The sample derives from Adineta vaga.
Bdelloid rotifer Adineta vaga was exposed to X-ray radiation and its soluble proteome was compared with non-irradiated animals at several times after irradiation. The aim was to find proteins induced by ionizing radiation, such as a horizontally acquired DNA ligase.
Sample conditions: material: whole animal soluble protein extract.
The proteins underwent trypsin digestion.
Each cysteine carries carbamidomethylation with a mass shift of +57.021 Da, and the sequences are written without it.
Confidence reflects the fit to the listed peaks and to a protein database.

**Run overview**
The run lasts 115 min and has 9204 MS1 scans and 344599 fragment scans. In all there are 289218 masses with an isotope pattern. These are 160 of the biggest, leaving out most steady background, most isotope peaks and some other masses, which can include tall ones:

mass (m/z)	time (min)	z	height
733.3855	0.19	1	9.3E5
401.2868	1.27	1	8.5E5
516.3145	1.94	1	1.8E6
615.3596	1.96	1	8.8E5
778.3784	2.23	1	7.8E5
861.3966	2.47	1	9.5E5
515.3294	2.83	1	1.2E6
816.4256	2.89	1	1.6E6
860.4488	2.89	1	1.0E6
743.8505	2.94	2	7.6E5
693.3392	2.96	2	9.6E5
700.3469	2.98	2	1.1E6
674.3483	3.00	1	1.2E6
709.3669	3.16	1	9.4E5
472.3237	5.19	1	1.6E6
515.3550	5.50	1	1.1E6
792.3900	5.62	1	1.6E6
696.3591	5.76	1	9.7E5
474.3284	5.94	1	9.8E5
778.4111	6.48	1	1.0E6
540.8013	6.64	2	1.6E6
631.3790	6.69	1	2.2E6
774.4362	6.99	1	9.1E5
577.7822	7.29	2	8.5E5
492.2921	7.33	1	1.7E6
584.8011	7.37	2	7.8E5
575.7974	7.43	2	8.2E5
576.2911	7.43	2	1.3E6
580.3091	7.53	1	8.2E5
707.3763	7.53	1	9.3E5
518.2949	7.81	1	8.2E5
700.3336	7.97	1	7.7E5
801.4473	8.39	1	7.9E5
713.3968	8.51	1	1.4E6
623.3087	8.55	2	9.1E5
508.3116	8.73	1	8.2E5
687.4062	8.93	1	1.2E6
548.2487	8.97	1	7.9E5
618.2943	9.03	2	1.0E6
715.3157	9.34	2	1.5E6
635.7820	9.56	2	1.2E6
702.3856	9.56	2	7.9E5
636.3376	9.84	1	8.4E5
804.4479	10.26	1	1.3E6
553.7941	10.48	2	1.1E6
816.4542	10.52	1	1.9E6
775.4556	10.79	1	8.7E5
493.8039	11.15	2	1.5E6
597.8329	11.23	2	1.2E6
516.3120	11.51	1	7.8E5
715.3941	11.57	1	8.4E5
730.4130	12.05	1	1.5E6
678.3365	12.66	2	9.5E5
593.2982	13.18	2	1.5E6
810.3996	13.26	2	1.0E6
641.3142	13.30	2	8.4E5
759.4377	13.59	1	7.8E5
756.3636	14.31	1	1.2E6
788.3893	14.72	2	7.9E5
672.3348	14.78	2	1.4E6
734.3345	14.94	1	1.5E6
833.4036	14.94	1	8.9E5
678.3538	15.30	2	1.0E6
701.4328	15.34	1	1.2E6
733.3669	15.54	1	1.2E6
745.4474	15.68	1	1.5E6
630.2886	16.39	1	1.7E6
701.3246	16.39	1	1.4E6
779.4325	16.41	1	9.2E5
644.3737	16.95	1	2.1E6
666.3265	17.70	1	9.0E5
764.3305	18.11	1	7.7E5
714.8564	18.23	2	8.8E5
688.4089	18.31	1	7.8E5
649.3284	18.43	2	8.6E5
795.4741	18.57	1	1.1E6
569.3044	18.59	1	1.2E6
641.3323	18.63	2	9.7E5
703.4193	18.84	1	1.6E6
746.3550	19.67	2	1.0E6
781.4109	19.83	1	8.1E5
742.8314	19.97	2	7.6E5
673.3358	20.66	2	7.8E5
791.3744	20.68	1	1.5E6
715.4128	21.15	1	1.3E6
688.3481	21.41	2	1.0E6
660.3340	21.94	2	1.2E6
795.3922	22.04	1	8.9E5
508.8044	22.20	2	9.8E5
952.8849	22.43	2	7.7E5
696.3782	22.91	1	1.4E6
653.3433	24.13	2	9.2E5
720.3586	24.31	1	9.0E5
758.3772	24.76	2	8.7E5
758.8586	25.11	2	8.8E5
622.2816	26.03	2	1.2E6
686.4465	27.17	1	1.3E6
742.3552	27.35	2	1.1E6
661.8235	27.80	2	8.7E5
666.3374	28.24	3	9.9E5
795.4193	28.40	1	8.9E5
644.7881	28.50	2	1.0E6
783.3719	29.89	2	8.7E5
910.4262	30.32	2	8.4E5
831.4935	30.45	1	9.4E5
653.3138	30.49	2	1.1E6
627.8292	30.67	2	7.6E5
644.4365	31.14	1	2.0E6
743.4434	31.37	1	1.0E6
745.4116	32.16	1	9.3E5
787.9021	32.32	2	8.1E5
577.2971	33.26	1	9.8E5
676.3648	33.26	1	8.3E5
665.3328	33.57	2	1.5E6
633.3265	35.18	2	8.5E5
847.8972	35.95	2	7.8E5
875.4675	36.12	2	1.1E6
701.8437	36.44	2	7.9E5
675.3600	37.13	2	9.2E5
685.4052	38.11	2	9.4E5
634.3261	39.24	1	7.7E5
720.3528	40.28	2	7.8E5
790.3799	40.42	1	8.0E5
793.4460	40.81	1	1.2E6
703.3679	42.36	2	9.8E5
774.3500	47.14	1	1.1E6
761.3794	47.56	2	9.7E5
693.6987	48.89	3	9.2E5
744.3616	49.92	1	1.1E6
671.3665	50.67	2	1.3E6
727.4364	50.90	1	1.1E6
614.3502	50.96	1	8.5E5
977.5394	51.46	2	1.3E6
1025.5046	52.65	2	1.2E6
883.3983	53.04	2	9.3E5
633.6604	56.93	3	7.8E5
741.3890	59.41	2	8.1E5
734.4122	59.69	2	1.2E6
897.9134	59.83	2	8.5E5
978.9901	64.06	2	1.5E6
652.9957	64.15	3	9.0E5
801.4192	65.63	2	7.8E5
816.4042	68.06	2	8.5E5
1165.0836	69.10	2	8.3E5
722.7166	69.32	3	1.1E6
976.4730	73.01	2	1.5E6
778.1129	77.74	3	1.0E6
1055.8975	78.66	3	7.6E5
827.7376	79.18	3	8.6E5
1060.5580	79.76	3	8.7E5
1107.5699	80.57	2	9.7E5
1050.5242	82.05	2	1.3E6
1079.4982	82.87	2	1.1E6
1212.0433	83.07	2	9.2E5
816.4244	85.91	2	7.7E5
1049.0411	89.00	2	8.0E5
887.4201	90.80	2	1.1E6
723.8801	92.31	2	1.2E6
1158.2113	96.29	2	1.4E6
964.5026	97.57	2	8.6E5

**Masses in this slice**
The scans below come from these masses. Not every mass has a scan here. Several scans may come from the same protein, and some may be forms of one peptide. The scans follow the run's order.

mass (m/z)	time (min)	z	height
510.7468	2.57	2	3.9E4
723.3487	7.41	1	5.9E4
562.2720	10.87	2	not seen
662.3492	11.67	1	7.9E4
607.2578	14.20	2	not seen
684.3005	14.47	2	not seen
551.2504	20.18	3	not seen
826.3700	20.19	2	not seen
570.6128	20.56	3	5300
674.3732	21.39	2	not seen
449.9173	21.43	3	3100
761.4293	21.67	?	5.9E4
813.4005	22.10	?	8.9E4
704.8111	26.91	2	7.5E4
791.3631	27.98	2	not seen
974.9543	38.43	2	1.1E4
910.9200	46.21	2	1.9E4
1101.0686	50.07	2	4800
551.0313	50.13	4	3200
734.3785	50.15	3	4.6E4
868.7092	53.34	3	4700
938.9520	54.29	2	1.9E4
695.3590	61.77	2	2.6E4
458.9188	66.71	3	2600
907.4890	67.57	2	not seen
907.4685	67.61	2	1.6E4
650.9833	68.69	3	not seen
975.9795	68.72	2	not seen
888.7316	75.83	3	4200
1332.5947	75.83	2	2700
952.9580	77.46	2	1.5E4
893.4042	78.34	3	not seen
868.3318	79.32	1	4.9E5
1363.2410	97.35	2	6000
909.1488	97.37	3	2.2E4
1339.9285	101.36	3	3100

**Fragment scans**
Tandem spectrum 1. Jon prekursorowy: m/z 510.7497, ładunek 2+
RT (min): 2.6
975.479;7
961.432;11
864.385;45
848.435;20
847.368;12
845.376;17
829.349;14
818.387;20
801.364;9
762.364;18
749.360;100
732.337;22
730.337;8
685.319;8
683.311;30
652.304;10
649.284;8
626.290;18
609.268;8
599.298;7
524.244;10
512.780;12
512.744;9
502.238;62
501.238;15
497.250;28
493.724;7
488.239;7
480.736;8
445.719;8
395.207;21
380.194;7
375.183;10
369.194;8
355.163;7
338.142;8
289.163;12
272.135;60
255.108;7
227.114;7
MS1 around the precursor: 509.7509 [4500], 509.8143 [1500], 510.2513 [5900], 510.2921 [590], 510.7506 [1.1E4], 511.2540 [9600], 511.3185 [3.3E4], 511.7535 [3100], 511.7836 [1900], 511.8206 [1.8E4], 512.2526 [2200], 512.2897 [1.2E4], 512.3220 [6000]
Rank 1: RDPQEGYR, almost certain
Source protein: RNA helicase (EDS130_LOCUS21438, A0A814R4V1, Adineta ricciae)
Assignments:
395.207 → y3
524.244 → y4
652.304 → y5
749.360 → y6
375.183 → y6²⁺
864.385 → y7
272.135 → b2
369.194 → b3
497.250 → b4
626.290 → b5
683.311 → b6
732.337 → y6-NH3
847.368 → y7-NH3
255.108 → b2-NH3
609.268 → b5-NH3
829.349 → b7-NH3
502.238 → precursor-NH3²⁺
355.163 → internal PQE

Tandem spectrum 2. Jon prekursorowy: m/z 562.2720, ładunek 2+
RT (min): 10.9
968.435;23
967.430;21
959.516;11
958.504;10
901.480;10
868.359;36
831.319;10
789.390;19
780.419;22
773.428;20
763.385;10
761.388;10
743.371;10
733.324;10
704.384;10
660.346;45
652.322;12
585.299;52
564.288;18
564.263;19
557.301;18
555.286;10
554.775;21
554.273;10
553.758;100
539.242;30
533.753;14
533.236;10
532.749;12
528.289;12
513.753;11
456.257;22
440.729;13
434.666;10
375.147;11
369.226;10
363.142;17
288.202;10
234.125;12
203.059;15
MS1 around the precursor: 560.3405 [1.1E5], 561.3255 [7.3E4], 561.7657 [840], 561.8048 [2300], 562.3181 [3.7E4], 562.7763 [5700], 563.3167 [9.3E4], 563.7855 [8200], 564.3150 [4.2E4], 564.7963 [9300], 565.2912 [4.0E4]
Rank 1: RVAEEFGCR, almost certain
Source protein: RNA helicase (EDS130_LOCUS21438, A0A814R4V1, Adineta ricciae)
Assignments:
539.242 → y4
868.359 → y7
967.430 → y8
456.257 → b4
585.299 → b5
789.390 → b7
375.147 → y3-NH3
557.301 → a5
553.758 → precursor-NH3²⁺
968.435 → y8 isotope

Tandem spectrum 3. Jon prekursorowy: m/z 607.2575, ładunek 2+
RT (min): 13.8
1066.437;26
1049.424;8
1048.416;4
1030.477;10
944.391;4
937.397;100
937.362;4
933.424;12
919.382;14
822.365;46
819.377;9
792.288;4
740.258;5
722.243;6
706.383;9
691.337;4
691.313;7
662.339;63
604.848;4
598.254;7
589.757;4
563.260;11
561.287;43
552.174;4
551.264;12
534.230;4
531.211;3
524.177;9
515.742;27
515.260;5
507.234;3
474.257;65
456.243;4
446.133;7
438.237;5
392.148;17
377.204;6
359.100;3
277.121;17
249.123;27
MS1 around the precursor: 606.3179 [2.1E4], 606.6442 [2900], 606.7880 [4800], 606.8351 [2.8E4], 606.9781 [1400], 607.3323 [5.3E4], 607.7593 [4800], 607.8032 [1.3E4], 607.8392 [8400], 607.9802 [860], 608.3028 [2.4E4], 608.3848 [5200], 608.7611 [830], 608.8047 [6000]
Rank 1: FEDCTSPETK, almost certain
Source protein: RNA helicase (EDS130_LOCUS21438, A0A814R4V1, Adineta ricciae)
Assignments:
377.204 → y3
474.257 → y4
561.287 → y5
662.339 → y6
822.365 → y7
937.397 → y8
1066.437 → y9
277.121 → b2
392.148 → b3
552.174 → b4
740.258 → b6
456.243 → y4-H2O
919.382 → y8-H2O
1048.416 → y9-H2O
1049.424 → y9-NH3
722.243 → b6-H2O
249.123 → a2
598.254 → precursor-H2O²⁺

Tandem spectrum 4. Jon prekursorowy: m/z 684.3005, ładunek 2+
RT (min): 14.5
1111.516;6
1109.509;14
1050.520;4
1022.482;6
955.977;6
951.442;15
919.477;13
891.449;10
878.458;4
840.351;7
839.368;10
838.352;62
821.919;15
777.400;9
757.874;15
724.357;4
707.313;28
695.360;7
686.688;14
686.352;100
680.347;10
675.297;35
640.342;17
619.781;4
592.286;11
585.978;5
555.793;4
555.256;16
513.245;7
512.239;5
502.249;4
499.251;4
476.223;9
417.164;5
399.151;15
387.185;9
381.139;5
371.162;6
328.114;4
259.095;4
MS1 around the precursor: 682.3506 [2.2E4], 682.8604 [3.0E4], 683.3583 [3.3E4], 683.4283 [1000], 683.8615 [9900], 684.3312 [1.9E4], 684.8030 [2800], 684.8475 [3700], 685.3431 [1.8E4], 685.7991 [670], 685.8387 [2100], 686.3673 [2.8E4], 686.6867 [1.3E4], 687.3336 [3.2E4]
Rank 1: EESALMDECRK, almost certain
Source protein: OCIA domain-containing protein (EDS130_LOCUS4017, A0A815I4X4, Adineta ricciae)
Assignments:
592.286 → y4
707.313 → y5
838.352 → y6
951.442 → y7
476.223 → y7²⁺
1022.482 → y8
1109.509 → y9
555.256 → y9²⁺
619.781 → y10²⁺
259.095 → b2
417.164 → b4
328.114 → b3-H2O
399.151 → b4-H2O
512.239 → b5-H2O
675.297 → precursor-H2O²⁺

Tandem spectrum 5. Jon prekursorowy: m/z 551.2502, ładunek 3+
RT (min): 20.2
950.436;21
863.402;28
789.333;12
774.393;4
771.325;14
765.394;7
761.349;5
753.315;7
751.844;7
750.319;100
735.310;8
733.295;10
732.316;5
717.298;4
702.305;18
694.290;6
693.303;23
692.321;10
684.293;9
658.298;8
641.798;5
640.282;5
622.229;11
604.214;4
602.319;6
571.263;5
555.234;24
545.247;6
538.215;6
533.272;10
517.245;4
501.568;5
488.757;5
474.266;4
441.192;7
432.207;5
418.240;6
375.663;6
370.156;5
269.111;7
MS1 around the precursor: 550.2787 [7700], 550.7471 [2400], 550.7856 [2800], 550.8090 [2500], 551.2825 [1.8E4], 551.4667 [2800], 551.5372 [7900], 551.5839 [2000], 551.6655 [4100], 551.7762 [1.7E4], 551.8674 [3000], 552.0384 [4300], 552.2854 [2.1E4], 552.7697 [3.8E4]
Rank 1: MHTANFSIGCDRDK, almost certain
Source protein: Glycosyltransferase 2-like domain-containing protein (EDS130_LOCUS7106, A0A813W1G8, Adineta ricciae)
Assignments:
418.240 → y3
533.272 → y4
693.303 → y5
750.319 → y6
375.663 → y6²⁺
863.402 → y7
432.207 → y7²⁺
950.436 → y8
641.798 → y11²⁺
692.321 → y12²⁺
269.111 → b2
370.156 → b3
441.192 → b4
555.234 → b5
702.305 → b6
789.333 → b7
753.315 → b13²⁺
732.316 → y6-H2O
733.295 → y6-NH3
751.844 → y13-H2O²⁺
538.215 → b5-NH3
684.293 → b6-H2O
771.325 → b7-H2O
545.247 → precursor-H2O³⁺

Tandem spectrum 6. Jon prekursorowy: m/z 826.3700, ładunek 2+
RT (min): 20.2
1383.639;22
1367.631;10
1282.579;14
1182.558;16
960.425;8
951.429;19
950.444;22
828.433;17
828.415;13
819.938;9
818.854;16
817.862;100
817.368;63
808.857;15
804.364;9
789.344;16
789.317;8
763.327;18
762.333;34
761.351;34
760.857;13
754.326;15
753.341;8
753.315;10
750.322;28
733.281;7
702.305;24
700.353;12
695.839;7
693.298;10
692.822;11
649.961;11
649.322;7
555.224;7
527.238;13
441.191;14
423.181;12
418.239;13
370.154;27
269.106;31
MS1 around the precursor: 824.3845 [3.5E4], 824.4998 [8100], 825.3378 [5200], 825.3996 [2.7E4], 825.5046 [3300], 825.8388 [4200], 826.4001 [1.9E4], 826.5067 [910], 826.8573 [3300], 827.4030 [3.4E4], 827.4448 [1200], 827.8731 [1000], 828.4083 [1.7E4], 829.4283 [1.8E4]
Same neutral mass as scan 5, in a different charge state and at about the same time. Recurring here: scan 5's b5, b6, b7, b13²⁺, y3, y5, y6 and y8.
Rank 1: MHTANFSIGCDRDK, almost certain
Source protein: Glycosyltransferase 2-like domain-containing protein (EDS130_LOCUS7106, A0A813W1G8, Adineta ricciae)
Assignments:
418.239 → y3
693.298 → y5
750.322 → y6
950.444 → y8
1282.579 → y11
1383.639 → y12
760.857 → y13²⁺
269.106 → b2
370.154 → b3
441.191 → b4
555.224 → b5
702.305 → b6
789.344 → b7
753.315 → b13²⁺
733.281 → y6-NH3
423.181 → b4-H2O
527.238 → a5
817.368 → precursor-H2O²⁺
817.862 → precursor-NH3²⁺

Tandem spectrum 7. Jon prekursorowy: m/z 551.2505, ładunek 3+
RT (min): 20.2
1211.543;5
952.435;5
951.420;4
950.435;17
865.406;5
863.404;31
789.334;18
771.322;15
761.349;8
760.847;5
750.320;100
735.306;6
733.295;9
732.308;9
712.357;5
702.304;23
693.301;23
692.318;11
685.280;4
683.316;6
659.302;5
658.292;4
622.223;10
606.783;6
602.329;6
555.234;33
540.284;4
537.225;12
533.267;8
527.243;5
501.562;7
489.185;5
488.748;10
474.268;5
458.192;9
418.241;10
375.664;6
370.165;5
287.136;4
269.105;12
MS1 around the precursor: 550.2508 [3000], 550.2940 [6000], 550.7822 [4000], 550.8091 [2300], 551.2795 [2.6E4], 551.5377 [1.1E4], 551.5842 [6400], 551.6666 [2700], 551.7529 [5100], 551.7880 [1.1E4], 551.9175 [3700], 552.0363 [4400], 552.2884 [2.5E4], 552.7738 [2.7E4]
Same precursor as scan 5 and at about the same time. Shared peaks include scan 5's y3, y4, y5, y6, y6²⁺, y7, y8 and y12²⁺.
Rank 1: MHTANFSIGCDRDK, almost certain
Source protein: Glycosyltransferase 2-like domain-containing protein (EDS130_LOCUS7106, A0A813W1G8, Adineta ricciae)
Assignments:
418.241 → y3
533.267 → y4
693.301 → y5
750.320 → y6
375.664 → y6²⁺
863.404 → y7
950.435 → y8
1211.543 → y10
692.318 → y12²⁺
760.847 → y13²⁺
269.105 → b2
555.234 → b5
702.304 → b6
789.334 → b7
732.308 → y6-H2O
733.295 → y6-NH3
683.316 → y12-H2O²⁺
537.225 → b5-H2O
685.280 → b6-NH3
771.322 → b7-H2O
527.243 → a5
287.136 → internal TAN
489.185 → internal GCDR
761.349 → y13²⁺ isotope

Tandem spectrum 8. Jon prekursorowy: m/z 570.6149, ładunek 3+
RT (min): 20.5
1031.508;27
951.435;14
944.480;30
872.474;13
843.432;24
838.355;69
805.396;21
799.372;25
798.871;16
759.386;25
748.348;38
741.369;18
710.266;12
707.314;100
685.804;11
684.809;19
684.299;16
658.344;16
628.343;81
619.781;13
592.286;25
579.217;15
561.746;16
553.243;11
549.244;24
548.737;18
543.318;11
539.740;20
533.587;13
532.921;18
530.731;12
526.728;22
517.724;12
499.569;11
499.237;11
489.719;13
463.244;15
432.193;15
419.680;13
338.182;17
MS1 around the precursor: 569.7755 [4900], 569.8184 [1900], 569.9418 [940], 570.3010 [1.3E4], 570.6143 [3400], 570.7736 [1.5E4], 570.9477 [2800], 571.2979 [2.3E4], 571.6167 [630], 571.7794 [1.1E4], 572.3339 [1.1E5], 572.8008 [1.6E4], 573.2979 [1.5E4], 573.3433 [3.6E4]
Relative to scan 4, this peptide measures about 342.24 Da heavier. Recurring here: that scan's y4, y5, y6, y7 and y10²⁺. Moved by the same mass: that scan's b4 to 759.386 (b7 here).
Rank 1: LTKEESALMDECRK, almost certain
Source protein: OCIA domain-containing protein (EDS130_LOCUS4017, A0A815I4X4, Adineta ricciae)
Assignments:
463.244 → y3
592.286 → y4
707.314 → y5
838.355 → y6
419.680 → y6²⁺
951.435 → y7
619.781 → y10²⁺
684.299 → y11²⁺
748.348 → y12²⁺
499.237 → y12³⁺
798.871 → y13²⁺
759.386 → b7
872.474 → b8
499.569 → y12³⁺ isotope
799.372 → y13²⁺ isotope

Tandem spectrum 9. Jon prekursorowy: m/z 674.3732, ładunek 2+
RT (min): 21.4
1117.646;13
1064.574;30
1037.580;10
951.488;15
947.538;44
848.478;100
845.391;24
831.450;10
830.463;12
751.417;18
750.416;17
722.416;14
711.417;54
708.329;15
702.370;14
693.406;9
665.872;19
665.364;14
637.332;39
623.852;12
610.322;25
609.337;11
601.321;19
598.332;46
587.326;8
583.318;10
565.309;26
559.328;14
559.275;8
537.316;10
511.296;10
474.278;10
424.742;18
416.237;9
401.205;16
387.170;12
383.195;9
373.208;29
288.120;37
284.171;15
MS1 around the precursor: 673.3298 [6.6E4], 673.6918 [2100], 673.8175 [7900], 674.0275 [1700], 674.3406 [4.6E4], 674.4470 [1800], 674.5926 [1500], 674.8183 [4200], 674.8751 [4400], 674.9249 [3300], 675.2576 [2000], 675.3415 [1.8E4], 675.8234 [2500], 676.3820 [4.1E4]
Rank 1: TEGLVHISNIHK, almost certain
Source protein: a variant or close relative of RNA helicase (EDS130_LOCUS21438, A0A814R4V1, Adineta ricciae)
Assignments:
284.171 → y2
511.296 → y4
598.332 → y5
711.417 → y6
848.478 → y7
424.742 → y7²⁺
947.538 → y8
474.278 → y8²⁺
1117.646 → y10
559.328 → y10²⁺
623.852 → y11²⁺
288.120 → b3
401.205 → b4
637.332 → b6
750.416 → b7
951.488 → b9
1064.574 → b10
601.321 → b11²⁺
693.406 → y6-H2O
830.463 → y7-H2O
831.450 → y7-NH3
383.195 → b4-H2O
373.208 → a4
609.337 → a6
665.364 → precursor-H2O²⁺
665.872 → precursor-NH3²⁺

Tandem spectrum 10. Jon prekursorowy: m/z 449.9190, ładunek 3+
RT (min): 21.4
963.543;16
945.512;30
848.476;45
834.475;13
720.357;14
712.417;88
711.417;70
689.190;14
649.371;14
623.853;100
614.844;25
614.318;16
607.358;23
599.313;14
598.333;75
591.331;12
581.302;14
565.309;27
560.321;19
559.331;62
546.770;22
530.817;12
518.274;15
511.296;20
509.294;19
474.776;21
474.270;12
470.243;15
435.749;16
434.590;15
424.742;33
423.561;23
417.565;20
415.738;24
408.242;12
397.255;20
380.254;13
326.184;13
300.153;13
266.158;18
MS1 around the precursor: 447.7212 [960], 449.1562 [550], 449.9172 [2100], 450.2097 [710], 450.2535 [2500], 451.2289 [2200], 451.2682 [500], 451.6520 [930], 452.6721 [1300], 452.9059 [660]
The same neutral mass as scan 9, in a different charge state and at about the same time. Shared peaks include that scan's y4, y5, y6, y7, y7²⁺, y8²⁺, y10²⁺ and y11²⁺.
Rank 1: TEGLVHISNIHK, almost certain
Source protein: a variant or close relative of RNA helicase (EDS130_LOCUS21438, A0A814R4V1, Adineta ricciae)
Assignments:
397.255 → y3
511.296 → y4
598.333 → y5
711.417 → y6
848.476 → y7
424.742 → y7²⁺
474.270 → y8²⁺
530.817 → y9²⁺
559.331 → y10²⁺
623.853 → y11²⁺
581.302 → y5-NH3
415.738 → y7-H2O²⁺
614.844 → y11-H2O²⁺
300.153 → internal EGL

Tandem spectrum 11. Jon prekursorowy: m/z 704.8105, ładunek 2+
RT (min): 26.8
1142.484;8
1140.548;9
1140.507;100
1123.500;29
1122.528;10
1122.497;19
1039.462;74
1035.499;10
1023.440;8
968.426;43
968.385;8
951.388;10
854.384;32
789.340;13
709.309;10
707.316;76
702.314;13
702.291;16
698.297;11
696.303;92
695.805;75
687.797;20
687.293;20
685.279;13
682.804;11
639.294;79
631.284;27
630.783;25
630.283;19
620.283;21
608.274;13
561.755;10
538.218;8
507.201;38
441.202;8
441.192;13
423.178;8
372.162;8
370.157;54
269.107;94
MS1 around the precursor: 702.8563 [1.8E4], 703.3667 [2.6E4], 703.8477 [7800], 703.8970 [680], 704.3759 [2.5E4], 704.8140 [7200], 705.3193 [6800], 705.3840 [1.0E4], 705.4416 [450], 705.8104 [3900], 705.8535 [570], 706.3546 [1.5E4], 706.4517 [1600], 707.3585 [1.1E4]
Compared with scan 6, this peptide measures about 243.12 Da lighter. The peaks in common include scan 6's b2, b3, b4, b6 and b7. Shifted by that mass, divided by the ion's charge: that scan's y6 to 507.201 (y4 here), y8 to 707.316 (y6 here), y11 to 1039.462 (y9 here), y12 to 1140.507 (y10 here), y13²⁺ to 639.294 (y11²⁺ here).
Rank 1: MHTANFSIGCDR, almost certain
Source protein: Glycosyltransferase 2-like domain-containing protein (EDS130_LOCUS7106, A0A813W1G8, Adineta ricciae)
Assignments:
507.201 → y4
620.283 → y5
707.316 → y6
854.384 → y7
968.426 → y8
1039.462 → y9
1140.507 → y10
639.294 → y11²⁺
269.107 → b2
370.157 → b3
441.192 → b4
702.314 → b6
789.340 → b7
951.388 → y8-NH3
1122.497 → y10-H2O
1123.500 → y10-NH3
561.755 → y10-H2O²⁺
630.283 → y11-H2O²⁺
630.783 → y11-NH3²⁺
423.178 → b4-H2O
538.218 → b5-NH3
685.279 → b6-NH3
695.805 → precursor-H2O²⁺
696.303 → precursor-NH3²⁺
631.284 → y11-NH3²⁺ isotope

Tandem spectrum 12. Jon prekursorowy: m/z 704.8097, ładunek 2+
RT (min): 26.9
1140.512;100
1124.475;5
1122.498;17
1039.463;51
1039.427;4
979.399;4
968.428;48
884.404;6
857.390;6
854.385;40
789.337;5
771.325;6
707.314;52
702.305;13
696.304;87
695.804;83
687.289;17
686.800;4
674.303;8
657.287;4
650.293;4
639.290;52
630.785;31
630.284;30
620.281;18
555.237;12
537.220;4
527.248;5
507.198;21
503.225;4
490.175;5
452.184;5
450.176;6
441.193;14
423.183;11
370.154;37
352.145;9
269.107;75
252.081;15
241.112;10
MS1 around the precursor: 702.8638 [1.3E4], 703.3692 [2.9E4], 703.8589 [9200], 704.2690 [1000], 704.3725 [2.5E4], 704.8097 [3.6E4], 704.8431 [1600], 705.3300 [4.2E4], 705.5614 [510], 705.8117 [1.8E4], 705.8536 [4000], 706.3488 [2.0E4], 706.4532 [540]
The same precursor as scan 11 and at about the same time. The peaks in common include that scan's y4, y5, y6, y7, y8, y9, y10 and y11²⁺.
Rank 1: MHTANFSIGCDR, almost certain
Source protein: Glycosyltransferase 2-like domain-containing protein (EDS130_LOCUS7106, A0A813W1G8, Adineta ricciae)
Assignments:
450.176 → y3
507.198 → y4
620.281 → y5
707.314 → y6
854.385 → y7
968.428 → y8
1039.463 → y9
1140.512 → y10
639.290 → y11²⁺
269.107 → b2
370.154 → b3
441.193 → b4
555.237 → b5
702.305 → b6
789.337 → b7
490.175 → y4-NH3
1122.498 → y10-H2O
630.284 → y11-H2O²⁺
352.145 → b3-H2O
423.183 → b4-H2O
537.220 → b5-H2O
771.325 → b7-H2O
884.404 → b8-H2O
241.112 → a2
695.804 → precursor-H2O²⁺
696.304 → precursor-NH3²⁺
630.785 → y11-H2O²⁺ isotope

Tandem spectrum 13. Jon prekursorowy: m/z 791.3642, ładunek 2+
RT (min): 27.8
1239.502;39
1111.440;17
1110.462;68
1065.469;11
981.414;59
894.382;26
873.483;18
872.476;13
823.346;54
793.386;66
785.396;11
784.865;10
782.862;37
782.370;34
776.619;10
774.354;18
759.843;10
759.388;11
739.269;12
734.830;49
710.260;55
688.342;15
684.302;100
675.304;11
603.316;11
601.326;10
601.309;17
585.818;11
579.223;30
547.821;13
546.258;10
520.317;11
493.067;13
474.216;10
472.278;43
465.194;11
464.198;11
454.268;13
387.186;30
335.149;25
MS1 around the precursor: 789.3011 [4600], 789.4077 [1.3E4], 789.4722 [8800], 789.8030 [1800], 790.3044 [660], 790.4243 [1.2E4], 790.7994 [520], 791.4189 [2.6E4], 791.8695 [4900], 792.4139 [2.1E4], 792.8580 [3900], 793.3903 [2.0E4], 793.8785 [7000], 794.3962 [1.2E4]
Against scan 8, the neutral mass is about 128.11 Da lighter. Recurring here: scan 8's b7 and b8. Shifted by that mass, divided by the ion's charge: that scan's y6 to 710.260 (y5 here), y12²⁺ to 684.302 (y11²⁺ here), y13²⁺ to 734.830 (y12²⁺ here).
Rank 1: LTKEESALMDECR, almost certain
Source protein: OCIA domain-containing protein (EDS130_LOCUS4017, A0A815I4X4, Adineta ricciae)
Assignments:
335.149 → y2
464.198 → y3
579.223 → y4
710.260 → y5
823.346 → y6
894.382 → y7
981.414 → y8
1110.462 → y9
1239.502 → y10
684.302 → y11²⁺
734.830 → y12²⁺
472.278 → b4
601.326 → b5
688.342 → b6
759.388 → b7
872.476 → b8
675.304 → y11-H2O²⁺
454.268 → b4-H2O
782.370 → precursor-H2O²⁺
782.862 → precursor-NH3²⁺
387.186 → internal KEE

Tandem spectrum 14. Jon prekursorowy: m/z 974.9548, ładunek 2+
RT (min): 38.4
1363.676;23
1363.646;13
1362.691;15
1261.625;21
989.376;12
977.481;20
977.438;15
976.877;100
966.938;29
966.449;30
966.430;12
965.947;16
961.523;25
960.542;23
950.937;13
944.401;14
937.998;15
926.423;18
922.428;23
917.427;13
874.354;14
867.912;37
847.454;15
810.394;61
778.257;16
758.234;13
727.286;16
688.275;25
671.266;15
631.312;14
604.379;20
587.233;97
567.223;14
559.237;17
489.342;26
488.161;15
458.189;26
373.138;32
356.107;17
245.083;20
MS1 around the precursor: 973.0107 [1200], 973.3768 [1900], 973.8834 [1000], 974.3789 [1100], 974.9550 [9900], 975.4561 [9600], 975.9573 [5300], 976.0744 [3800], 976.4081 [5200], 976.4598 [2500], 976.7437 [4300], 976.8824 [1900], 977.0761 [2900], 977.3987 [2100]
Rank 1: not identified

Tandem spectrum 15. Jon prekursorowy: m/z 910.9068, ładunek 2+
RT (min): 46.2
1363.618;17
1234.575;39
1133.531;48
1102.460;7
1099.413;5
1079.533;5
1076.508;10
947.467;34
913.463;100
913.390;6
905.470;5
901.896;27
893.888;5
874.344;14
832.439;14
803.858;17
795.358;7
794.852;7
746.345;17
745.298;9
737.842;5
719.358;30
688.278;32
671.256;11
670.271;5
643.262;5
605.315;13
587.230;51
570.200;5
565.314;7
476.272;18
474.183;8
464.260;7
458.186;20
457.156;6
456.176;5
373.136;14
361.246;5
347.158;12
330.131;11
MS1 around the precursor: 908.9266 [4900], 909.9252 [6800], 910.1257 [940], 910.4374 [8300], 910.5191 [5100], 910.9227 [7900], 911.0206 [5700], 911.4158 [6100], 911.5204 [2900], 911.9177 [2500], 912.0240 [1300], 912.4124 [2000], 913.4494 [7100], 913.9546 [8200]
Rank 1: no peptide assigned

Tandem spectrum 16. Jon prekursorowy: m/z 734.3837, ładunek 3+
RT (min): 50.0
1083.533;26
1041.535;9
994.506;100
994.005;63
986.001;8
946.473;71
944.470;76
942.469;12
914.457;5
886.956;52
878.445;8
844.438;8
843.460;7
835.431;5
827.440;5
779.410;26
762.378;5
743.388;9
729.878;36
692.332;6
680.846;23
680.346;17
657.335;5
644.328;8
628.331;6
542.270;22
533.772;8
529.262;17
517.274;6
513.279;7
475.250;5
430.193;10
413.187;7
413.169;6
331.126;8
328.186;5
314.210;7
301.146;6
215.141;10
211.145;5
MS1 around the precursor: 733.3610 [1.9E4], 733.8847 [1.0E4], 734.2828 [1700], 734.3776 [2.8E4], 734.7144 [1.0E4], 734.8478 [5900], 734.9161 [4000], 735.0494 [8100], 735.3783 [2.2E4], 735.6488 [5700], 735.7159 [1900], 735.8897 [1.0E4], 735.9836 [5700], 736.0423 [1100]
Rank 1: TLVDSQVVYIHPSSSIYHR, almost certain
Source protein: RNA helicase (EDS130_LOCUS21438, A0A814R4V1, Adineta ricciae)
Assignments:
475.250 → y3
762.378 → y6
946.473 → y8
1083.533 → y9
542.270 → y9²⁺
680.346 → y11²⁺
729.878 → y12²⁺
779.410 → y13²⁺
886.956 → y15²⁺
944.470 → y16²⁺
994.005 → y17²⁺
215.141 → b2
314.210 → b3
644.328 → b6
743.388 → b7
628.331 → b11²⁺
657.335 → y5-H2O
878.445 → y15-NH3²⁺
1041.535 → y18-H2O²⁺
328.186 → internal LVD
331.126 → internal DSQ
430.193 → internal VDSQ
513.279 → internal VYIH
680.846 → y11²⁺ isotope
994.506 → y17²⁺ isotope

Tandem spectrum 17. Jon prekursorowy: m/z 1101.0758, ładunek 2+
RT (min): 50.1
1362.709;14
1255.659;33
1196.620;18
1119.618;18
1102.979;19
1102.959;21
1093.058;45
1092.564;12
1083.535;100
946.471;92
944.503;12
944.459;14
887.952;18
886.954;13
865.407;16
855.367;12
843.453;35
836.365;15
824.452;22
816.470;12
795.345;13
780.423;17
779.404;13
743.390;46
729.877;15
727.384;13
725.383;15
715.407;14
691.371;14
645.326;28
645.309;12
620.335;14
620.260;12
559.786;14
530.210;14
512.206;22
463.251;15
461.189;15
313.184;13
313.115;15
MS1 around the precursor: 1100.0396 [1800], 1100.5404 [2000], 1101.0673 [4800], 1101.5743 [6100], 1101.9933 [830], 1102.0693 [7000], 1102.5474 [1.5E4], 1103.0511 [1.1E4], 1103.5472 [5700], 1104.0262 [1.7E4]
Same neutral mass as scan 16, in a different charge state and at about the same time. The peaks in common include that scan's b7, y8, y9, y12²⁺, y13²⁺, y15²⁺ and y16²⁺.
Rank 1: TLVDSQVVYIHPSSSIYHR, highly likely
Source protein: RNA helicase (EDS130_LOCUS21438, A0A814R4V1, Adineta ricciae)
Assignments:
946.471 → y8
1083.535 → y9
1196.620 → y10
729.877 → y12²⁺
779.404 → y13²⁺
843.453 → y14²⁺
886.954 → y15²⁺
944.459 → y16²⁺
743.390 → b7
1255.659 → b11
725.383 → b7-H2O
824.452 → b8-H2O
1092.564 → precursor-NH3²⁺

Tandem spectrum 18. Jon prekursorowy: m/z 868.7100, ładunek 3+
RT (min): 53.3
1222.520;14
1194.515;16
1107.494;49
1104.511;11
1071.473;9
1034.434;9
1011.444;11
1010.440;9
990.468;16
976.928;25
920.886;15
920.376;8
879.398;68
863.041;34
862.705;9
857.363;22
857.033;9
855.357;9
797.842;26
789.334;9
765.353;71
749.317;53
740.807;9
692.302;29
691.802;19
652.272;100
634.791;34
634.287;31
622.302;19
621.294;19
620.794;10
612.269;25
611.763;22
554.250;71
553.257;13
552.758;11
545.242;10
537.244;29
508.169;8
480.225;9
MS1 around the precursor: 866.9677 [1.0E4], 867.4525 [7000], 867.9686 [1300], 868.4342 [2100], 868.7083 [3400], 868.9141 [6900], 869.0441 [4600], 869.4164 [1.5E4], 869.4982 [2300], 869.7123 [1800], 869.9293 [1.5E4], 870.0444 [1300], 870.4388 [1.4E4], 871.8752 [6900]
Rank 1: SETFRPNGTNYDDPM(ox)NPDSSTSR, about even / SETFRPNGTNYDDPMNP(ox)DSSTSR, less likely
Too few site-determining ions to place the modification firmly.
Source protein: RNA helicase (EDS130_LOCUS21438, A0A814R4V1, Adineta ricciae)
Assignments for the leading candidate:
1010.440 → y9
1107.494 → y10
554.250 → y10²⁺
1222.520 → y11
611.763 → y11²⁺
1194.515 → y21²⁺
621.294 → b5
990.468 → b9
1104.511 → b10
552.758 → b10²⁺
634.287 → b11²⁺
691.802 → b12²⁺
749.317 → b13²⁺
797.842 → b14²⁺
1034.434 → b18²⁺
545.242 → y10-H2O²⁺
740.807 → b13-NH3²⁺
789.334 → b14-NH3²⁺
862.705 → precursor-H2O³⁺
863.041 → precursor-NH3³⁺
508.169 → internal NYDD
553.257 → b10²⁺ isotope
612.269 → y11²⁺ isotope
634.791 → b11²⁺ isotope
692.302 → b12²⁺ isotope
1011.444 → y9 isotope

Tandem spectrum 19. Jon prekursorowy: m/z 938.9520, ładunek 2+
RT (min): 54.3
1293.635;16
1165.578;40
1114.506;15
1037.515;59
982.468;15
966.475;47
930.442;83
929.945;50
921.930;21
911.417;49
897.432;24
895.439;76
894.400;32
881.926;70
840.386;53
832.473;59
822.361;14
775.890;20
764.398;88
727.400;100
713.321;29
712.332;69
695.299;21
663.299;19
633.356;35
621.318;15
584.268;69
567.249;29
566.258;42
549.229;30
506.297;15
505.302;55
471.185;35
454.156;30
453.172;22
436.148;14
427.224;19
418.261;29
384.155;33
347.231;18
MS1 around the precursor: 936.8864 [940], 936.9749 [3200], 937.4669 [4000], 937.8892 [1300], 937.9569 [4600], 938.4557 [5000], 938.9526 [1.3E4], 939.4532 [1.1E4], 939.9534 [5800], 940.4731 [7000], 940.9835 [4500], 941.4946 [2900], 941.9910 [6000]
Rank 1: NPDGSLQQAAMMQSALSK, almost certain
Source protein: RNA helicase (EDS130_LOCUS21438, A0A814R4V1, Adineta ricciae)
Assignments:
347.231 → y3
418.261 → y4
505.302 → y5
633.356 → y6
764.398 → y7
895.439 → y8
966.475 → y9
1037.515 → y10
1165.578 → y11
1293.635 → y12
775.890 → y15²⁺
881.926 → y17²⁺
384.155 → b4
471.185 → b5
584.268 → b6
712.332 → b7
840.386 → b8
911.417 → b9
982.468 → b10
453.172 → b5-H2O
454.156 → b5-NH3
566.258 → b6-H2O
567.249 → b6-NH3
695.299 → b7-NH3
822.361 → b8-H2O
894.400 → b9-NH3
929.945 → precursor-H2O²⁺
930.442 → precursor-NH3²⁺

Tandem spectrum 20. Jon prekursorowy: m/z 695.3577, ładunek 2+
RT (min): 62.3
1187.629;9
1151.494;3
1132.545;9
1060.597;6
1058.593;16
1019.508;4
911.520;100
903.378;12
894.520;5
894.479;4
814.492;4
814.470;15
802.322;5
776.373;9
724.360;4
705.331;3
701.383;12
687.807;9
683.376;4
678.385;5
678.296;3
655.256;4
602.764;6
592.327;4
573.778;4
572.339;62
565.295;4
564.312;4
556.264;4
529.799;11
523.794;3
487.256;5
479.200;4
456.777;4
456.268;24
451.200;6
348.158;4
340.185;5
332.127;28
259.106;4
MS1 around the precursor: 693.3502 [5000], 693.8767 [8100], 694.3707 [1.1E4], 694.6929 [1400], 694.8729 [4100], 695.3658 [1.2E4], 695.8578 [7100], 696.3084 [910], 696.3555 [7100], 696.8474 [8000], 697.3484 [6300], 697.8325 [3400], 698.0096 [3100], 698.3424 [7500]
Rank 1: MAEFPLEPQLSK, almost certain
Source protein: RNA helicase (EDS130_LOCUS21438, A0A814R4V1, Adineta ricciae)
Assignments:
572.339 → y5
701.383 → y6
814.470 → y7
911.520 → y8
456.268 → y8²⁺
1058.593 → y9
529.799 → y9²⁺
1187.629 → y10
332.127 → b3
479.200 → b4
683.376 → y6-H2O
894.479 → y8-NH3
451.200 → a4
340.185 → internal PLE
348.158 → internal AEF
487.256 → internal EFPL
565.295 → internal PLEPQ
678.385 → internal PLEPQL

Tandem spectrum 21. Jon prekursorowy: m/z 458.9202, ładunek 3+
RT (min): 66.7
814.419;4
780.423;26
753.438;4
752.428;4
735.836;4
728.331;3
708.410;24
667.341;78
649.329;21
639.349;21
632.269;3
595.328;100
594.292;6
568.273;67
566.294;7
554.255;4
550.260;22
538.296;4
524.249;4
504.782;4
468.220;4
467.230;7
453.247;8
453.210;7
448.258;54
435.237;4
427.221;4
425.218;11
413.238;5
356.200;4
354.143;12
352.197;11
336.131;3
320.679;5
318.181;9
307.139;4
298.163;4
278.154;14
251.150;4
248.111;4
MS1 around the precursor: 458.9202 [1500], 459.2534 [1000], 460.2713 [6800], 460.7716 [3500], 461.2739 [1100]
Rank 1: TIHTDVLFGLMK, almost certain
Source protein: RNA helicase (EDS130_LOCUS21438, A0A814R4V1, Adineta ricciae)
Assignments:
278.154 → y2
448.258 → y4
595.328 → y5
298.163 → y5²⁺
708.410 → y6
352.197 → b3
453.247 → b4
568.273 → b5
667.341 → b6
780.423 → b7
435.237 → b4-H2O
550.260 → b5-H2O
649.329 → b6-H2O
639.349 → a6
752.428 → a7
251.150 → internal IH
318.181 → internal LFG
336.131 → internal HTD-H2O
354.143 → internal HTD
453.210 → internal HTDV

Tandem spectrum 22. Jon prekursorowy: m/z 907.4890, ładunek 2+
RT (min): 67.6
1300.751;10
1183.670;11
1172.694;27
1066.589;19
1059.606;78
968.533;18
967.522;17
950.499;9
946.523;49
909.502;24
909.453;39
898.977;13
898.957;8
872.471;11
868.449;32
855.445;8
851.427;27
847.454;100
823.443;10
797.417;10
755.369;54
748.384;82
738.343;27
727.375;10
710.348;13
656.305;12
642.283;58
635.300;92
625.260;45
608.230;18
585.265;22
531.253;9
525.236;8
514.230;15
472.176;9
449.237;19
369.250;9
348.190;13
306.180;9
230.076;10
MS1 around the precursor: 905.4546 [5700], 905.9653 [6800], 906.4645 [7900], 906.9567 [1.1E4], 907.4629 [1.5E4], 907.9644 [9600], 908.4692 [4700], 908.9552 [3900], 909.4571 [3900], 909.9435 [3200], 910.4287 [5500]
Rank 1: AVNDNQILVVIGETGSGK, almost certain
Source protein: RNA helicase (EDS130_LOCUS21438, A0A814R4V1, Adineta ricciae)
Assignments:
348.190 → y4
449.237 → y5
635.300 → y7
748.384 → y8
847.454 → y9
946.523 → y10
1059.606 → y11
1172.694 → y12
1300.751 → y13
514.230 → b5
642.283 → b6
755.369 → b7
868.449 → b8
967.522 → b9
1066.589 → b10
625.260 → b6-NH3
738.343 → b7-NH3
851.427 → b8-NH3
950.499 → b9-NH3
727.375 → a7
898.977 → precursor-NH3²⁺
230.076 → internal ND
369.250 → internal VVIG
472.176 → internal NDNQ
968.533 → b9 isotope

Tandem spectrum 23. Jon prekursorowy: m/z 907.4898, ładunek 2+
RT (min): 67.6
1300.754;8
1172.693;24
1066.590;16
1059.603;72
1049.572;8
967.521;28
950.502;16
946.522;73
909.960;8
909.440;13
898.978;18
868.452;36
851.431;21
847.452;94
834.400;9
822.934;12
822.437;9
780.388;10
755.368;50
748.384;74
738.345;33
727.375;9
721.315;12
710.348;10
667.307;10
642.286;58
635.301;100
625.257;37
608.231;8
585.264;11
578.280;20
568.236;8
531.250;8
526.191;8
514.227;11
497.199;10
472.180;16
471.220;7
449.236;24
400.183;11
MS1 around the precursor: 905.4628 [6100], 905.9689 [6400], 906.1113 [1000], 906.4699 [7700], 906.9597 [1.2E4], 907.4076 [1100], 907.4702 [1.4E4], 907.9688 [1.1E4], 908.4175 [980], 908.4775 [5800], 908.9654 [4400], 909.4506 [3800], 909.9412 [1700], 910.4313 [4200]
The same precursor as scan 22 and at about the same time. The peaks in common include that scan's y5, y7, y8, y9, y10, y11, y12 and y13.
Rank 1: AVNDNQILVVIGETGSGK, almost certain
Source protein: RNA helicase (EDS130_LOCUS21438, A0A814R4V1, Adineta ricciae)
Assignments:
449.236 → y5
578.280 → y6
635.301 → y7
748.384 → y8
847.452 → y9
946.522 → y10
1059.603 → y11
1172.693 → y12
1300.754 → y13
822.437 → y16²⁺
400.183 → b4
514.227 → b5
642.286 → b6
755.368 → b7
868.452 → b8
967.521 → b9
1066.590 → b10
497.199 → b5-NH3
625.257 → b6-NH3
738.345 → b7-NH3
851.431 → b8-NH3
950.502 → b9-NH3
1049.572 → b10-NH3
727.375 → a7
898.978 → precursor-NH3²⁺
471.220 → internal DNQI
472.180 → internal NDNQ
822.934 → y16²⁺ isotope

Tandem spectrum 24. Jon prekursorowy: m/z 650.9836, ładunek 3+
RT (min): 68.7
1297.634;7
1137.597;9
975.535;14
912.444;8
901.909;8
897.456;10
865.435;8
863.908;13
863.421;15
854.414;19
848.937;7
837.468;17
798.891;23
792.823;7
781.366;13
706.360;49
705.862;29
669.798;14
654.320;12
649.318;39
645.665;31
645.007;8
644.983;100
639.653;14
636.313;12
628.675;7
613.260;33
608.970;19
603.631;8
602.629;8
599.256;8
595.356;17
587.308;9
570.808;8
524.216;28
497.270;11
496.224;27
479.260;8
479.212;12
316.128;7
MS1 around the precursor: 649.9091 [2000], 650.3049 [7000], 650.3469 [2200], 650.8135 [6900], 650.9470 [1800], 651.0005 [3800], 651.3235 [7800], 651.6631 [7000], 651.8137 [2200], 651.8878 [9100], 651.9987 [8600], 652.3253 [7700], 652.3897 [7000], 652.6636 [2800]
Rank 1: QPEWLCYHELVFTTK, almost certain
Source protein: RNA helicase (EDS130_LOCUS21438, A0A814R4V1, Adineta ricciae)
Assignments:
595.356 → y5
837.468 → y7
1137.597 → y9
1297.634 → y10
649.318 → y10²⁺
705.862 → y11²⁺
798.891 → y12²⁺
863.421 → y13²⁺
654.320 → b5
479.260 → y8-NH3²⁺
854.414 → y13-H2O²⁺
524.216 → b4-NH3
636.313 → b5-H2O
613.260 → b9-H2O²⁺
669.798 → b10-H2O²⁺
644.983 → precursor-H2O³⁺
316.128 → internal EW

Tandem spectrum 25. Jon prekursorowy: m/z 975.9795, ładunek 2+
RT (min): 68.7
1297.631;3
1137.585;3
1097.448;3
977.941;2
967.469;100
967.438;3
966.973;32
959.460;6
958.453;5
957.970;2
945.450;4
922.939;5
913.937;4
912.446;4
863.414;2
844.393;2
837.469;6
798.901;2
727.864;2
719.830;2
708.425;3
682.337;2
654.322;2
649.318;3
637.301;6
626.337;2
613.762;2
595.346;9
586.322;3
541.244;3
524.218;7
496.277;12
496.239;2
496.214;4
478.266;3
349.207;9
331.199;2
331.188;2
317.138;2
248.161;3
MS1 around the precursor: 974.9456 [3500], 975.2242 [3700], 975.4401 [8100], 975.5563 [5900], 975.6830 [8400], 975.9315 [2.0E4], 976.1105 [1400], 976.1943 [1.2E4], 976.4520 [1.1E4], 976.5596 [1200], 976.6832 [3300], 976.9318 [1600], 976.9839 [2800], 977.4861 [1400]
Same neutral mass as scan 24, at another charge and at about the same time. Shared peaks include that scan's b5, y5, y7, y9, y10, y10²⁺, y12²⁺ and y13²⁺.
Rank 1: QPEWLCYHELVFTTK, almost certain
Source protein: RNA helicase (EDS130_LOCUS21438, A0A814R4V1, Adineta ricciae)
Assignments:
248.161 → y2
349.207 → y3
496.277 → y4
595.346 → y5
708.425 → y6
837.469 → y7
1137.585 → y9
1297.631 → y10
649.318 → y10²⁺
798.901 → y12²⁺
863.414 → y13²⁺
541.244 → b4
654.322 → b5
331.199 → y3-H2O
478.266 → y4-H2O
524.218 → b4-NH3
637.301 → b5-NH3
1097.448 → b8-NH3
613.762 → b9-NH3²⁺
719.830 → b11-NH3²⁺
966.973 → precursor-H2O²⁺
967.469 → precursor-NH3²⁺

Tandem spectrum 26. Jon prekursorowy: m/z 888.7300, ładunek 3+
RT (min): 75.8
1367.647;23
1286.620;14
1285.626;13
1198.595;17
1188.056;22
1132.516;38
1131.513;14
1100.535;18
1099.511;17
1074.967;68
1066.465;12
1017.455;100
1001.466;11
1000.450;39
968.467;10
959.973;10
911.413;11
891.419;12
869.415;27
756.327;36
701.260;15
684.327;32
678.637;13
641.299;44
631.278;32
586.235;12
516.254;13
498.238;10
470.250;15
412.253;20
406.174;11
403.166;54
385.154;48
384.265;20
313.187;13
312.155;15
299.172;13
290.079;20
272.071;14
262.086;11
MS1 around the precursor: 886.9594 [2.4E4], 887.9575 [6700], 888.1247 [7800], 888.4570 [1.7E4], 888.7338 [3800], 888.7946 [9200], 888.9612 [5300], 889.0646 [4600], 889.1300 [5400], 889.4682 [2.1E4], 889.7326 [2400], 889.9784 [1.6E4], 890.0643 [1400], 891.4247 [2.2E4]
Rank 1: ECLIDPDMNQYSVVMLDEAHER, almost certain
Source protein: RNA helicase (EDS130_LOCUS21438, A0A814R4V1, Adineta ricciae)
Assignments:
641.299 → y5
756.327 → y6
869.415 → y7
1000.450 → y8
1099.511 → y9
1198.595 → y10
1285.626 → y11
911.413 → y15²⁺
1017.455 → y17²⁺
1074.967 → y18²⁺
1131.513 → y19²⁺
1188.056 → y20²⁺
290.079 → b2
403.166 → b3
516.254 → b4
631.278 → b5
1066.465 → y18-NH3²⁺
272.071 → b2-H2O
385.154 → b3-H2O
498.238 → b4-H2O
262.086 → a2
406.174 → internal NQY
1286.620 → y11 isotope

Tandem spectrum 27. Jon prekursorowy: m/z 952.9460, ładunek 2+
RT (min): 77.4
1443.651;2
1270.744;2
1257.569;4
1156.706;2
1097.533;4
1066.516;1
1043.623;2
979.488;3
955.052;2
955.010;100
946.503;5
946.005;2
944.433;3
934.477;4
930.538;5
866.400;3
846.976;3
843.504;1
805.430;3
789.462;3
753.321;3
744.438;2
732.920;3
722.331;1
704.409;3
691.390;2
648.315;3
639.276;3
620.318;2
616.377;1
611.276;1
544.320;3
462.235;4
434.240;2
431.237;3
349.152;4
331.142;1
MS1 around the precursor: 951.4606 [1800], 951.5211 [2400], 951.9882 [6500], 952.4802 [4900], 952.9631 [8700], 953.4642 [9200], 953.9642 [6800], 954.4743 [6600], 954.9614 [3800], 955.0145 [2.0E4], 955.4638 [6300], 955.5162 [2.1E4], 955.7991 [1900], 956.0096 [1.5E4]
Rank 1: FSNLWCYENFIQQR, almost certain
Source protein: RNA helicase (EDS130_LOCUS21438, A0A814R4V1, Adineta ricciae)
Assignments:
431.237 → y3
544.320 → y4
691.390 → y5
805.430 → y6
934.477 → y7
1097.533 → y8
1257.569 → y9
1443.651 → y10
722.331 → y10²⁺
349.152 → b3
462.235 → b4
648.315 → b5
331.142 → b3-H2O
434.240 → a4
620.318 → a5
944.433 → precursor-NH3²⁺

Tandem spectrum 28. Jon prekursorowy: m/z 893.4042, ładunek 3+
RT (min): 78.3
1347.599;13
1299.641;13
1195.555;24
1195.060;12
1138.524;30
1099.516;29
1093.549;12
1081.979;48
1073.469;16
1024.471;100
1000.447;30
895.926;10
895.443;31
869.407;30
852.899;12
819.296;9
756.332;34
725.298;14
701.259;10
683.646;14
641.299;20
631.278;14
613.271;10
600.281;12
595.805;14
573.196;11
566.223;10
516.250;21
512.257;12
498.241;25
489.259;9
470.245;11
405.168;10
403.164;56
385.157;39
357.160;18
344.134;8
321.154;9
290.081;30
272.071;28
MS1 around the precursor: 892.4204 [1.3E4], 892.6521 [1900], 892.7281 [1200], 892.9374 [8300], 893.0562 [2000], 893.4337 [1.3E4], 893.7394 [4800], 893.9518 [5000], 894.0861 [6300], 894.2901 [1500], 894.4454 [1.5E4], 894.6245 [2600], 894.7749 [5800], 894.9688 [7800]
Rank 1: no reliable match

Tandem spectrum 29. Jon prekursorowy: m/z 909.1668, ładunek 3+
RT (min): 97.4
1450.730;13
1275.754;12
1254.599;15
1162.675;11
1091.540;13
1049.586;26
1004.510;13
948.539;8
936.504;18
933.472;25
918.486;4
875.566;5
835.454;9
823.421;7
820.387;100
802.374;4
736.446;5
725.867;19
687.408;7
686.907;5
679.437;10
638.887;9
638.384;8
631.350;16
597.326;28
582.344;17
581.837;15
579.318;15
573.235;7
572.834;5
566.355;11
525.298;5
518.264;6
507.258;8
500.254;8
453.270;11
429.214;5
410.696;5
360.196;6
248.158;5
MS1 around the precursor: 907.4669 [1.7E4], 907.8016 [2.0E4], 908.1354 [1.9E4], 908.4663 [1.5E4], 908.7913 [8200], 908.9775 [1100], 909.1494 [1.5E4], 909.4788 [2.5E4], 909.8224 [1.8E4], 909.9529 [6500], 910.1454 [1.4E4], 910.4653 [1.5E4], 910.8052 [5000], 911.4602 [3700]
Rank 1: TLGPEVPELIILPVYSALPSEMQTK, almost certain
Source protein: RNA helicase (EDS130_LOCUS21438, A0A814R4V1, Adineta ricciae)
Assignments:
248.158 → y2
507.258 → y4
820.387 → y7
410.696 → y7²⁺
933.472 → y8
1004.510 → y9
1091.540 → y10
1254.599 → y11
1450.730 → y13
725.867 → y13²⁺
597.326 → b6
823.421 → b8
936.504 → b9
1049.586 → b10
1162.675 → b11
1275.754 → b12
802.374 → y7-H2O
579.318 → b6-H2O
918.486 → b9-H2O
453.270 → internal PELI
518.264 → internal PVYSA
566.355 → internal PELII
573.235 → internal PSEMQ
631.350 → internal PVYSAL
679.437 → internal PELIIL

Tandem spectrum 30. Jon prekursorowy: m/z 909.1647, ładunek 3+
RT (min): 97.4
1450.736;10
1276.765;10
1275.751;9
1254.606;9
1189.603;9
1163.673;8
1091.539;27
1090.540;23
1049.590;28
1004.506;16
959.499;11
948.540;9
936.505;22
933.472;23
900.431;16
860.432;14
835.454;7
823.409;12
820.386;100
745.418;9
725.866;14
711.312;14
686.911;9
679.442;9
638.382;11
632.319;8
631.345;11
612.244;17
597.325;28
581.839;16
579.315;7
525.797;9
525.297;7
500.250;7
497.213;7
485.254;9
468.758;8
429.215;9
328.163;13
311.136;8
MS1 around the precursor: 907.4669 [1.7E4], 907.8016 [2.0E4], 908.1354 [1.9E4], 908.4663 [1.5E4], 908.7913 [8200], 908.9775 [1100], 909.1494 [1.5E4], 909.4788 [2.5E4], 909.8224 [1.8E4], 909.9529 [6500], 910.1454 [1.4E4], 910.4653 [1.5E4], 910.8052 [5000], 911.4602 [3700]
The same precursor as scan 29 and at about the same time. The peaks in common include that scan's b12, y7, y8, y9, y10, y11, y13 and y13²⁺.
Rank 1: TLGPEVPELIILPVYSALPSEMQTK, highly likely
Source protein: RNA helicase (EDS130_LOCUS21438, A0A814R4V1, Adineta ricciae)
Assignments:
820.386 → y7
933.472 → y8
1004.506 → y9
1091.539 → y10
1254.606 → y11
1450.736 → y13
725.866 → y13²⁺
597.325 → b6
936.505 → b9
1049.590 → b10
1275.751 → b12
579.315 → b6-H2O
631.345 → internal PVYSAL
679.442 → internal PELIIL
1276.765 → b12 isotope
Another precursor seems to contribute: QAQWDVMVDLFFYR (2+), giving b3 328.163, y3 485.254, y4 632.319, y6 860.432, y7 959.499, y8 1090.540, y9 1189.603

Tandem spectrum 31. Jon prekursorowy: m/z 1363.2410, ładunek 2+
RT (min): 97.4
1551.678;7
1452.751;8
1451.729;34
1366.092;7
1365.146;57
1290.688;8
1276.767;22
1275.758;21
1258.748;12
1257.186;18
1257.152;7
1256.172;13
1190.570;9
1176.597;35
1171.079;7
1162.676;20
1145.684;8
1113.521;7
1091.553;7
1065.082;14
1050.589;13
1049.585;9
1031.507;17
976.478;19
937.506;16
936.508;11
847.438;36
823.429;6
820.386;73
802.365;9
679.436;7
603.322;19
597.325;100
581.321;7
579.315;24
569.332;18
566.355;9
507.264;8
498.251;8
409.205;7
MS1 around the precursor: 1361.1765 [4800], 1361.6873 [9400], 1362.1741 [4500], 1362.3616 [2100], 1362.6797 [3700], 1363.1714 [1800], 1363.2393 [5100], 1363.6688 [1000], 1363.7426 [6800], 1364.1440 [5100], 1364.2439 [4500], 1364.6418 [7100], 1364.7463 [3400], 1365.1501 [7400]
Same neutral mass as scan 30, at another charge and at about the same time. Shared peaks include that scan's b6, b9, b10, b12, y7 and y10.
Rank 1: TLGPEVPELIILPVYSALPSEMQTK, highly likely
Source protein: RNA helicase (EDS130_LOCUS21438, A0A814R4V1, Adineta ricciae)
Assignments:
507.264 → y4
820.386 → y7
1091.553 → y10
1065.082 → y19²⁺
1256.172 → y23²⁺
498.251 → b5
597.325 → b6
823.429 → b8
936.508 → b9
1049.585 → b10
1162.676 → b11
1275.758 → b12
802.365 → y7-H2O
579.315 → b6-H2O
569.332 → a6
566.355 → internal PELII
679.436 → internal PELIIL
1276.767 → b12 isotope

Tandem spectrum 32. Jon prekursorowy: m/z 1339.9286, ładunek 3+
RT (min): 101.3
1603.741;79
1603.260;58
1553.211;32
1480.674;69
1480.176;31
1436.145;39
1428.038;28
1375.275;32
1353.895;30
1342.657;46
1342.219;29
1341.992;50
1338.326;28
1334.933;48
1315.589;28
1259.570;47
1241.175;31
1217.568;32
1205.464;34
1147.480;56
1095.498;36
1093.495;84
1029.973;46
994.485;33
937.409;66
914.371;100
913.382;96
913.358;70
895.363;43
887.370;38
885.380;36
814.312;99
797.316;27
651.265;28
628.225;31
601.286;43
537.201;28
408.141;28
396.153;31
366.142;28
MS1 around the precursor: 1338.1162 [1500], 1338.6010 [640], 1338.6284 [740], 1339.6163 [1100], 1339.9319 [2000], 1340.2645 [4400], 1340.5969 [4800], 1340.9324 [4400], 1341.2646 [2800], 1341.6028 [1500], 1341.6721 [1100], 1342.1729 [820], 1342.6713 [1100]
Rank 1: EDYYGWVFSSPQEMLQAIFDSCHFIQGNVCFSR, about even
Source protein: Glycosyltransferase 2-like domain-containing protein (EDS130_LOCUS7106, A0A813W1G8, Adineta ricciae), if the peptide is right
Assignments:
937.409 → y15²⁺
1093.495 → y18²⁺
1436.145 → y24²⁺
1553.211 → y26²⁺
408.141 → b3
628.225 → b5
814.312 → b6
913.382 → b7
1147.480 → b9
895.363 → b7-H2O
885.380 → a7

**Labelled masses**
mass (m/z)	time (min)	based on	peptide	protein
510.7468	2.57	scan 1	RDPQEGYR	RNA helicase (A0A814R4V1)
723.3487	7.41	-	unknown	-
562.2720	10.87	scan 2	RVAEEFGCR	RNA helicase (A0A814R4V1)
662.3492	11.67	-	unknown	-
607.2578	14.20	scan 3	FEDCTSPETK	RNA helicase (A0A814R4V1)
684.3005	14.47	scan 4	EESALMDECRK	OCIA domain-containing protein (A0A815I4X4)
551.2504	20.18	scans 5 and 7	MHTANFSIGCDRDK	Glycosyltransferase 2-like domain-containing protein (A0A813W1G8)
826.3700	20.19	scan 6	MHTANFSIGCDRDK	Glycosyltransferase 2-like domain-containing protein (A0A813W1G8)
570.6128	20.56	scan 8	LTKEESALMDECRK	OCIA domain-containing protein (A0A815I4X4)
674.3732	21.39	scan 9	TEGLVHISNIHK	a variant or close relative of RNA helicase (A0A814R4V1)
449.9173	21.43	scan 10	TEGLVHISNIHK	a variant or close relative of RNA helicase (A0A814R4V1)
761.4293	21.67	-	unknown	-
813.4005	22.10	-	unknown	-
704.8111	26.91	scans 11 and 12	MHTANFSIGCDR	Glycosyltransferase 2-like domain-containing protein (A0A813W1G8)
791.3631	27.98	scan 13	LTKEESALMDECR	OCIA domain-containing protein (A0A815I4X4)
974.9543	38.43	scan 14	unknown	-
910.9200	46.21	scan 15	unknown	-
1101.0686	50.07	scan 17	TLVDSQVVYIHPSSSIYHR	RNA helicase (A0A814R4V1)
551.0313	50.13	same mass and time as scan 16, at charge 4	TLVDSQVVYIHPSSSIYHR	RNA helicase (A0A814R4V1)
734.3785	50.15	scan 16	TLVDSQVVYIHPSSSIYHR	RNA helicase (A0A814R4V1)
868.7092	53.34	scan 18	SETFRPNGTNYDDPM(ox)NPDSSTSR (site uncertain)	RNA helicase (A0A814R4V1)
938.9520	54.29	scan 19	NPDGSLQQAAMMQSALSK	RNA helicase (A0A814R4V1)
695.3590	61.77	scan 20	MAEFPLEPQLSK	RNA helicase (A0A814R4V1)
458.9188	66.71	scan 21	TIHTDVLFGLMK	RNA helicase (A0A814R4V1)
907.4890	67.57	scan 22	AVNDNQILVVIGETGSGK	RNA helicase (A0A814R4V1)
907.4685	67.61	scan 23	AVNDNQILVVIGETGSGK	RNA helicase (A0A814R4V1)
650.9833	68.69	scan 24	QPEWLCYHELVFTTK	RNA helicase (A0A814R4V1)
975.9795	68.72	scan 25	QPEWLCYHELVFTTK	RNA helicase (A0A814R4V1)
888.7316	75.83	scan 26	ECLIDPDMNQYSVVMLDEAHER	RNA helicase (A0A814R4V1)
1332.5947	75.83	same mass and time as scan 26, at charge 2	ECLIDPDMNQYSVVMLDEAHER	RNA helicase (A0A814R4V1)
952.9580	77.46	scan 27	FSNLWCYENFIQQR	RNA helicase (A0A814R4V1)
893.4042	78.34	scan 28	unknown	-
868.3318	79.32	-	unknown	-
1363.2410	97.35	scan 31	TLGPEVPELIILPVYSALPSEMQTK	RNA helicase (A0A814R4V1)
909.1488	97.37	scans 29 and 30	TLGPEVPELIILPVYSALPSEMQTK	RNA helicase (A0A814R4V1)
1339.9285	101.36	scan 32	EDYYGWVFSSPQEMLQAIFDSCHFIQGNVCFSR (uncertain)	Glycosyltransferase 2-like domain-containing protein (A0A813W1G8), if the peptide is right

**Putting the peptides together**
- Scans 1, 2, 3, 9, 10, 16, 17, 18, 19, 20, 21, 22, 23, 24, 25, 26, 27, 29, 30 and 31: 14 peptides of RNA helicase (EDS130_LOCUS21438, A0A814R4V1, Adineta ricciae) or of its close relatives.
- Scans 4, 8 and 13: 3 peptides of OCIA domain-containing protein (EDS130_LOCUS4017, A0A815I4X4, Adineta ricciae). These scans cover residues 10-23 of its 224 residues.
- Scans 5, 6, 7, 11 and 12: 2 peptides of Glycosyltransferase 2-like domain-containing protein (EDS130_LOCUS7106, A0A813W1G8, Adineta ricciae). These scans cover residues 256-269 of its 296 residues. Scan 32 may belong here too.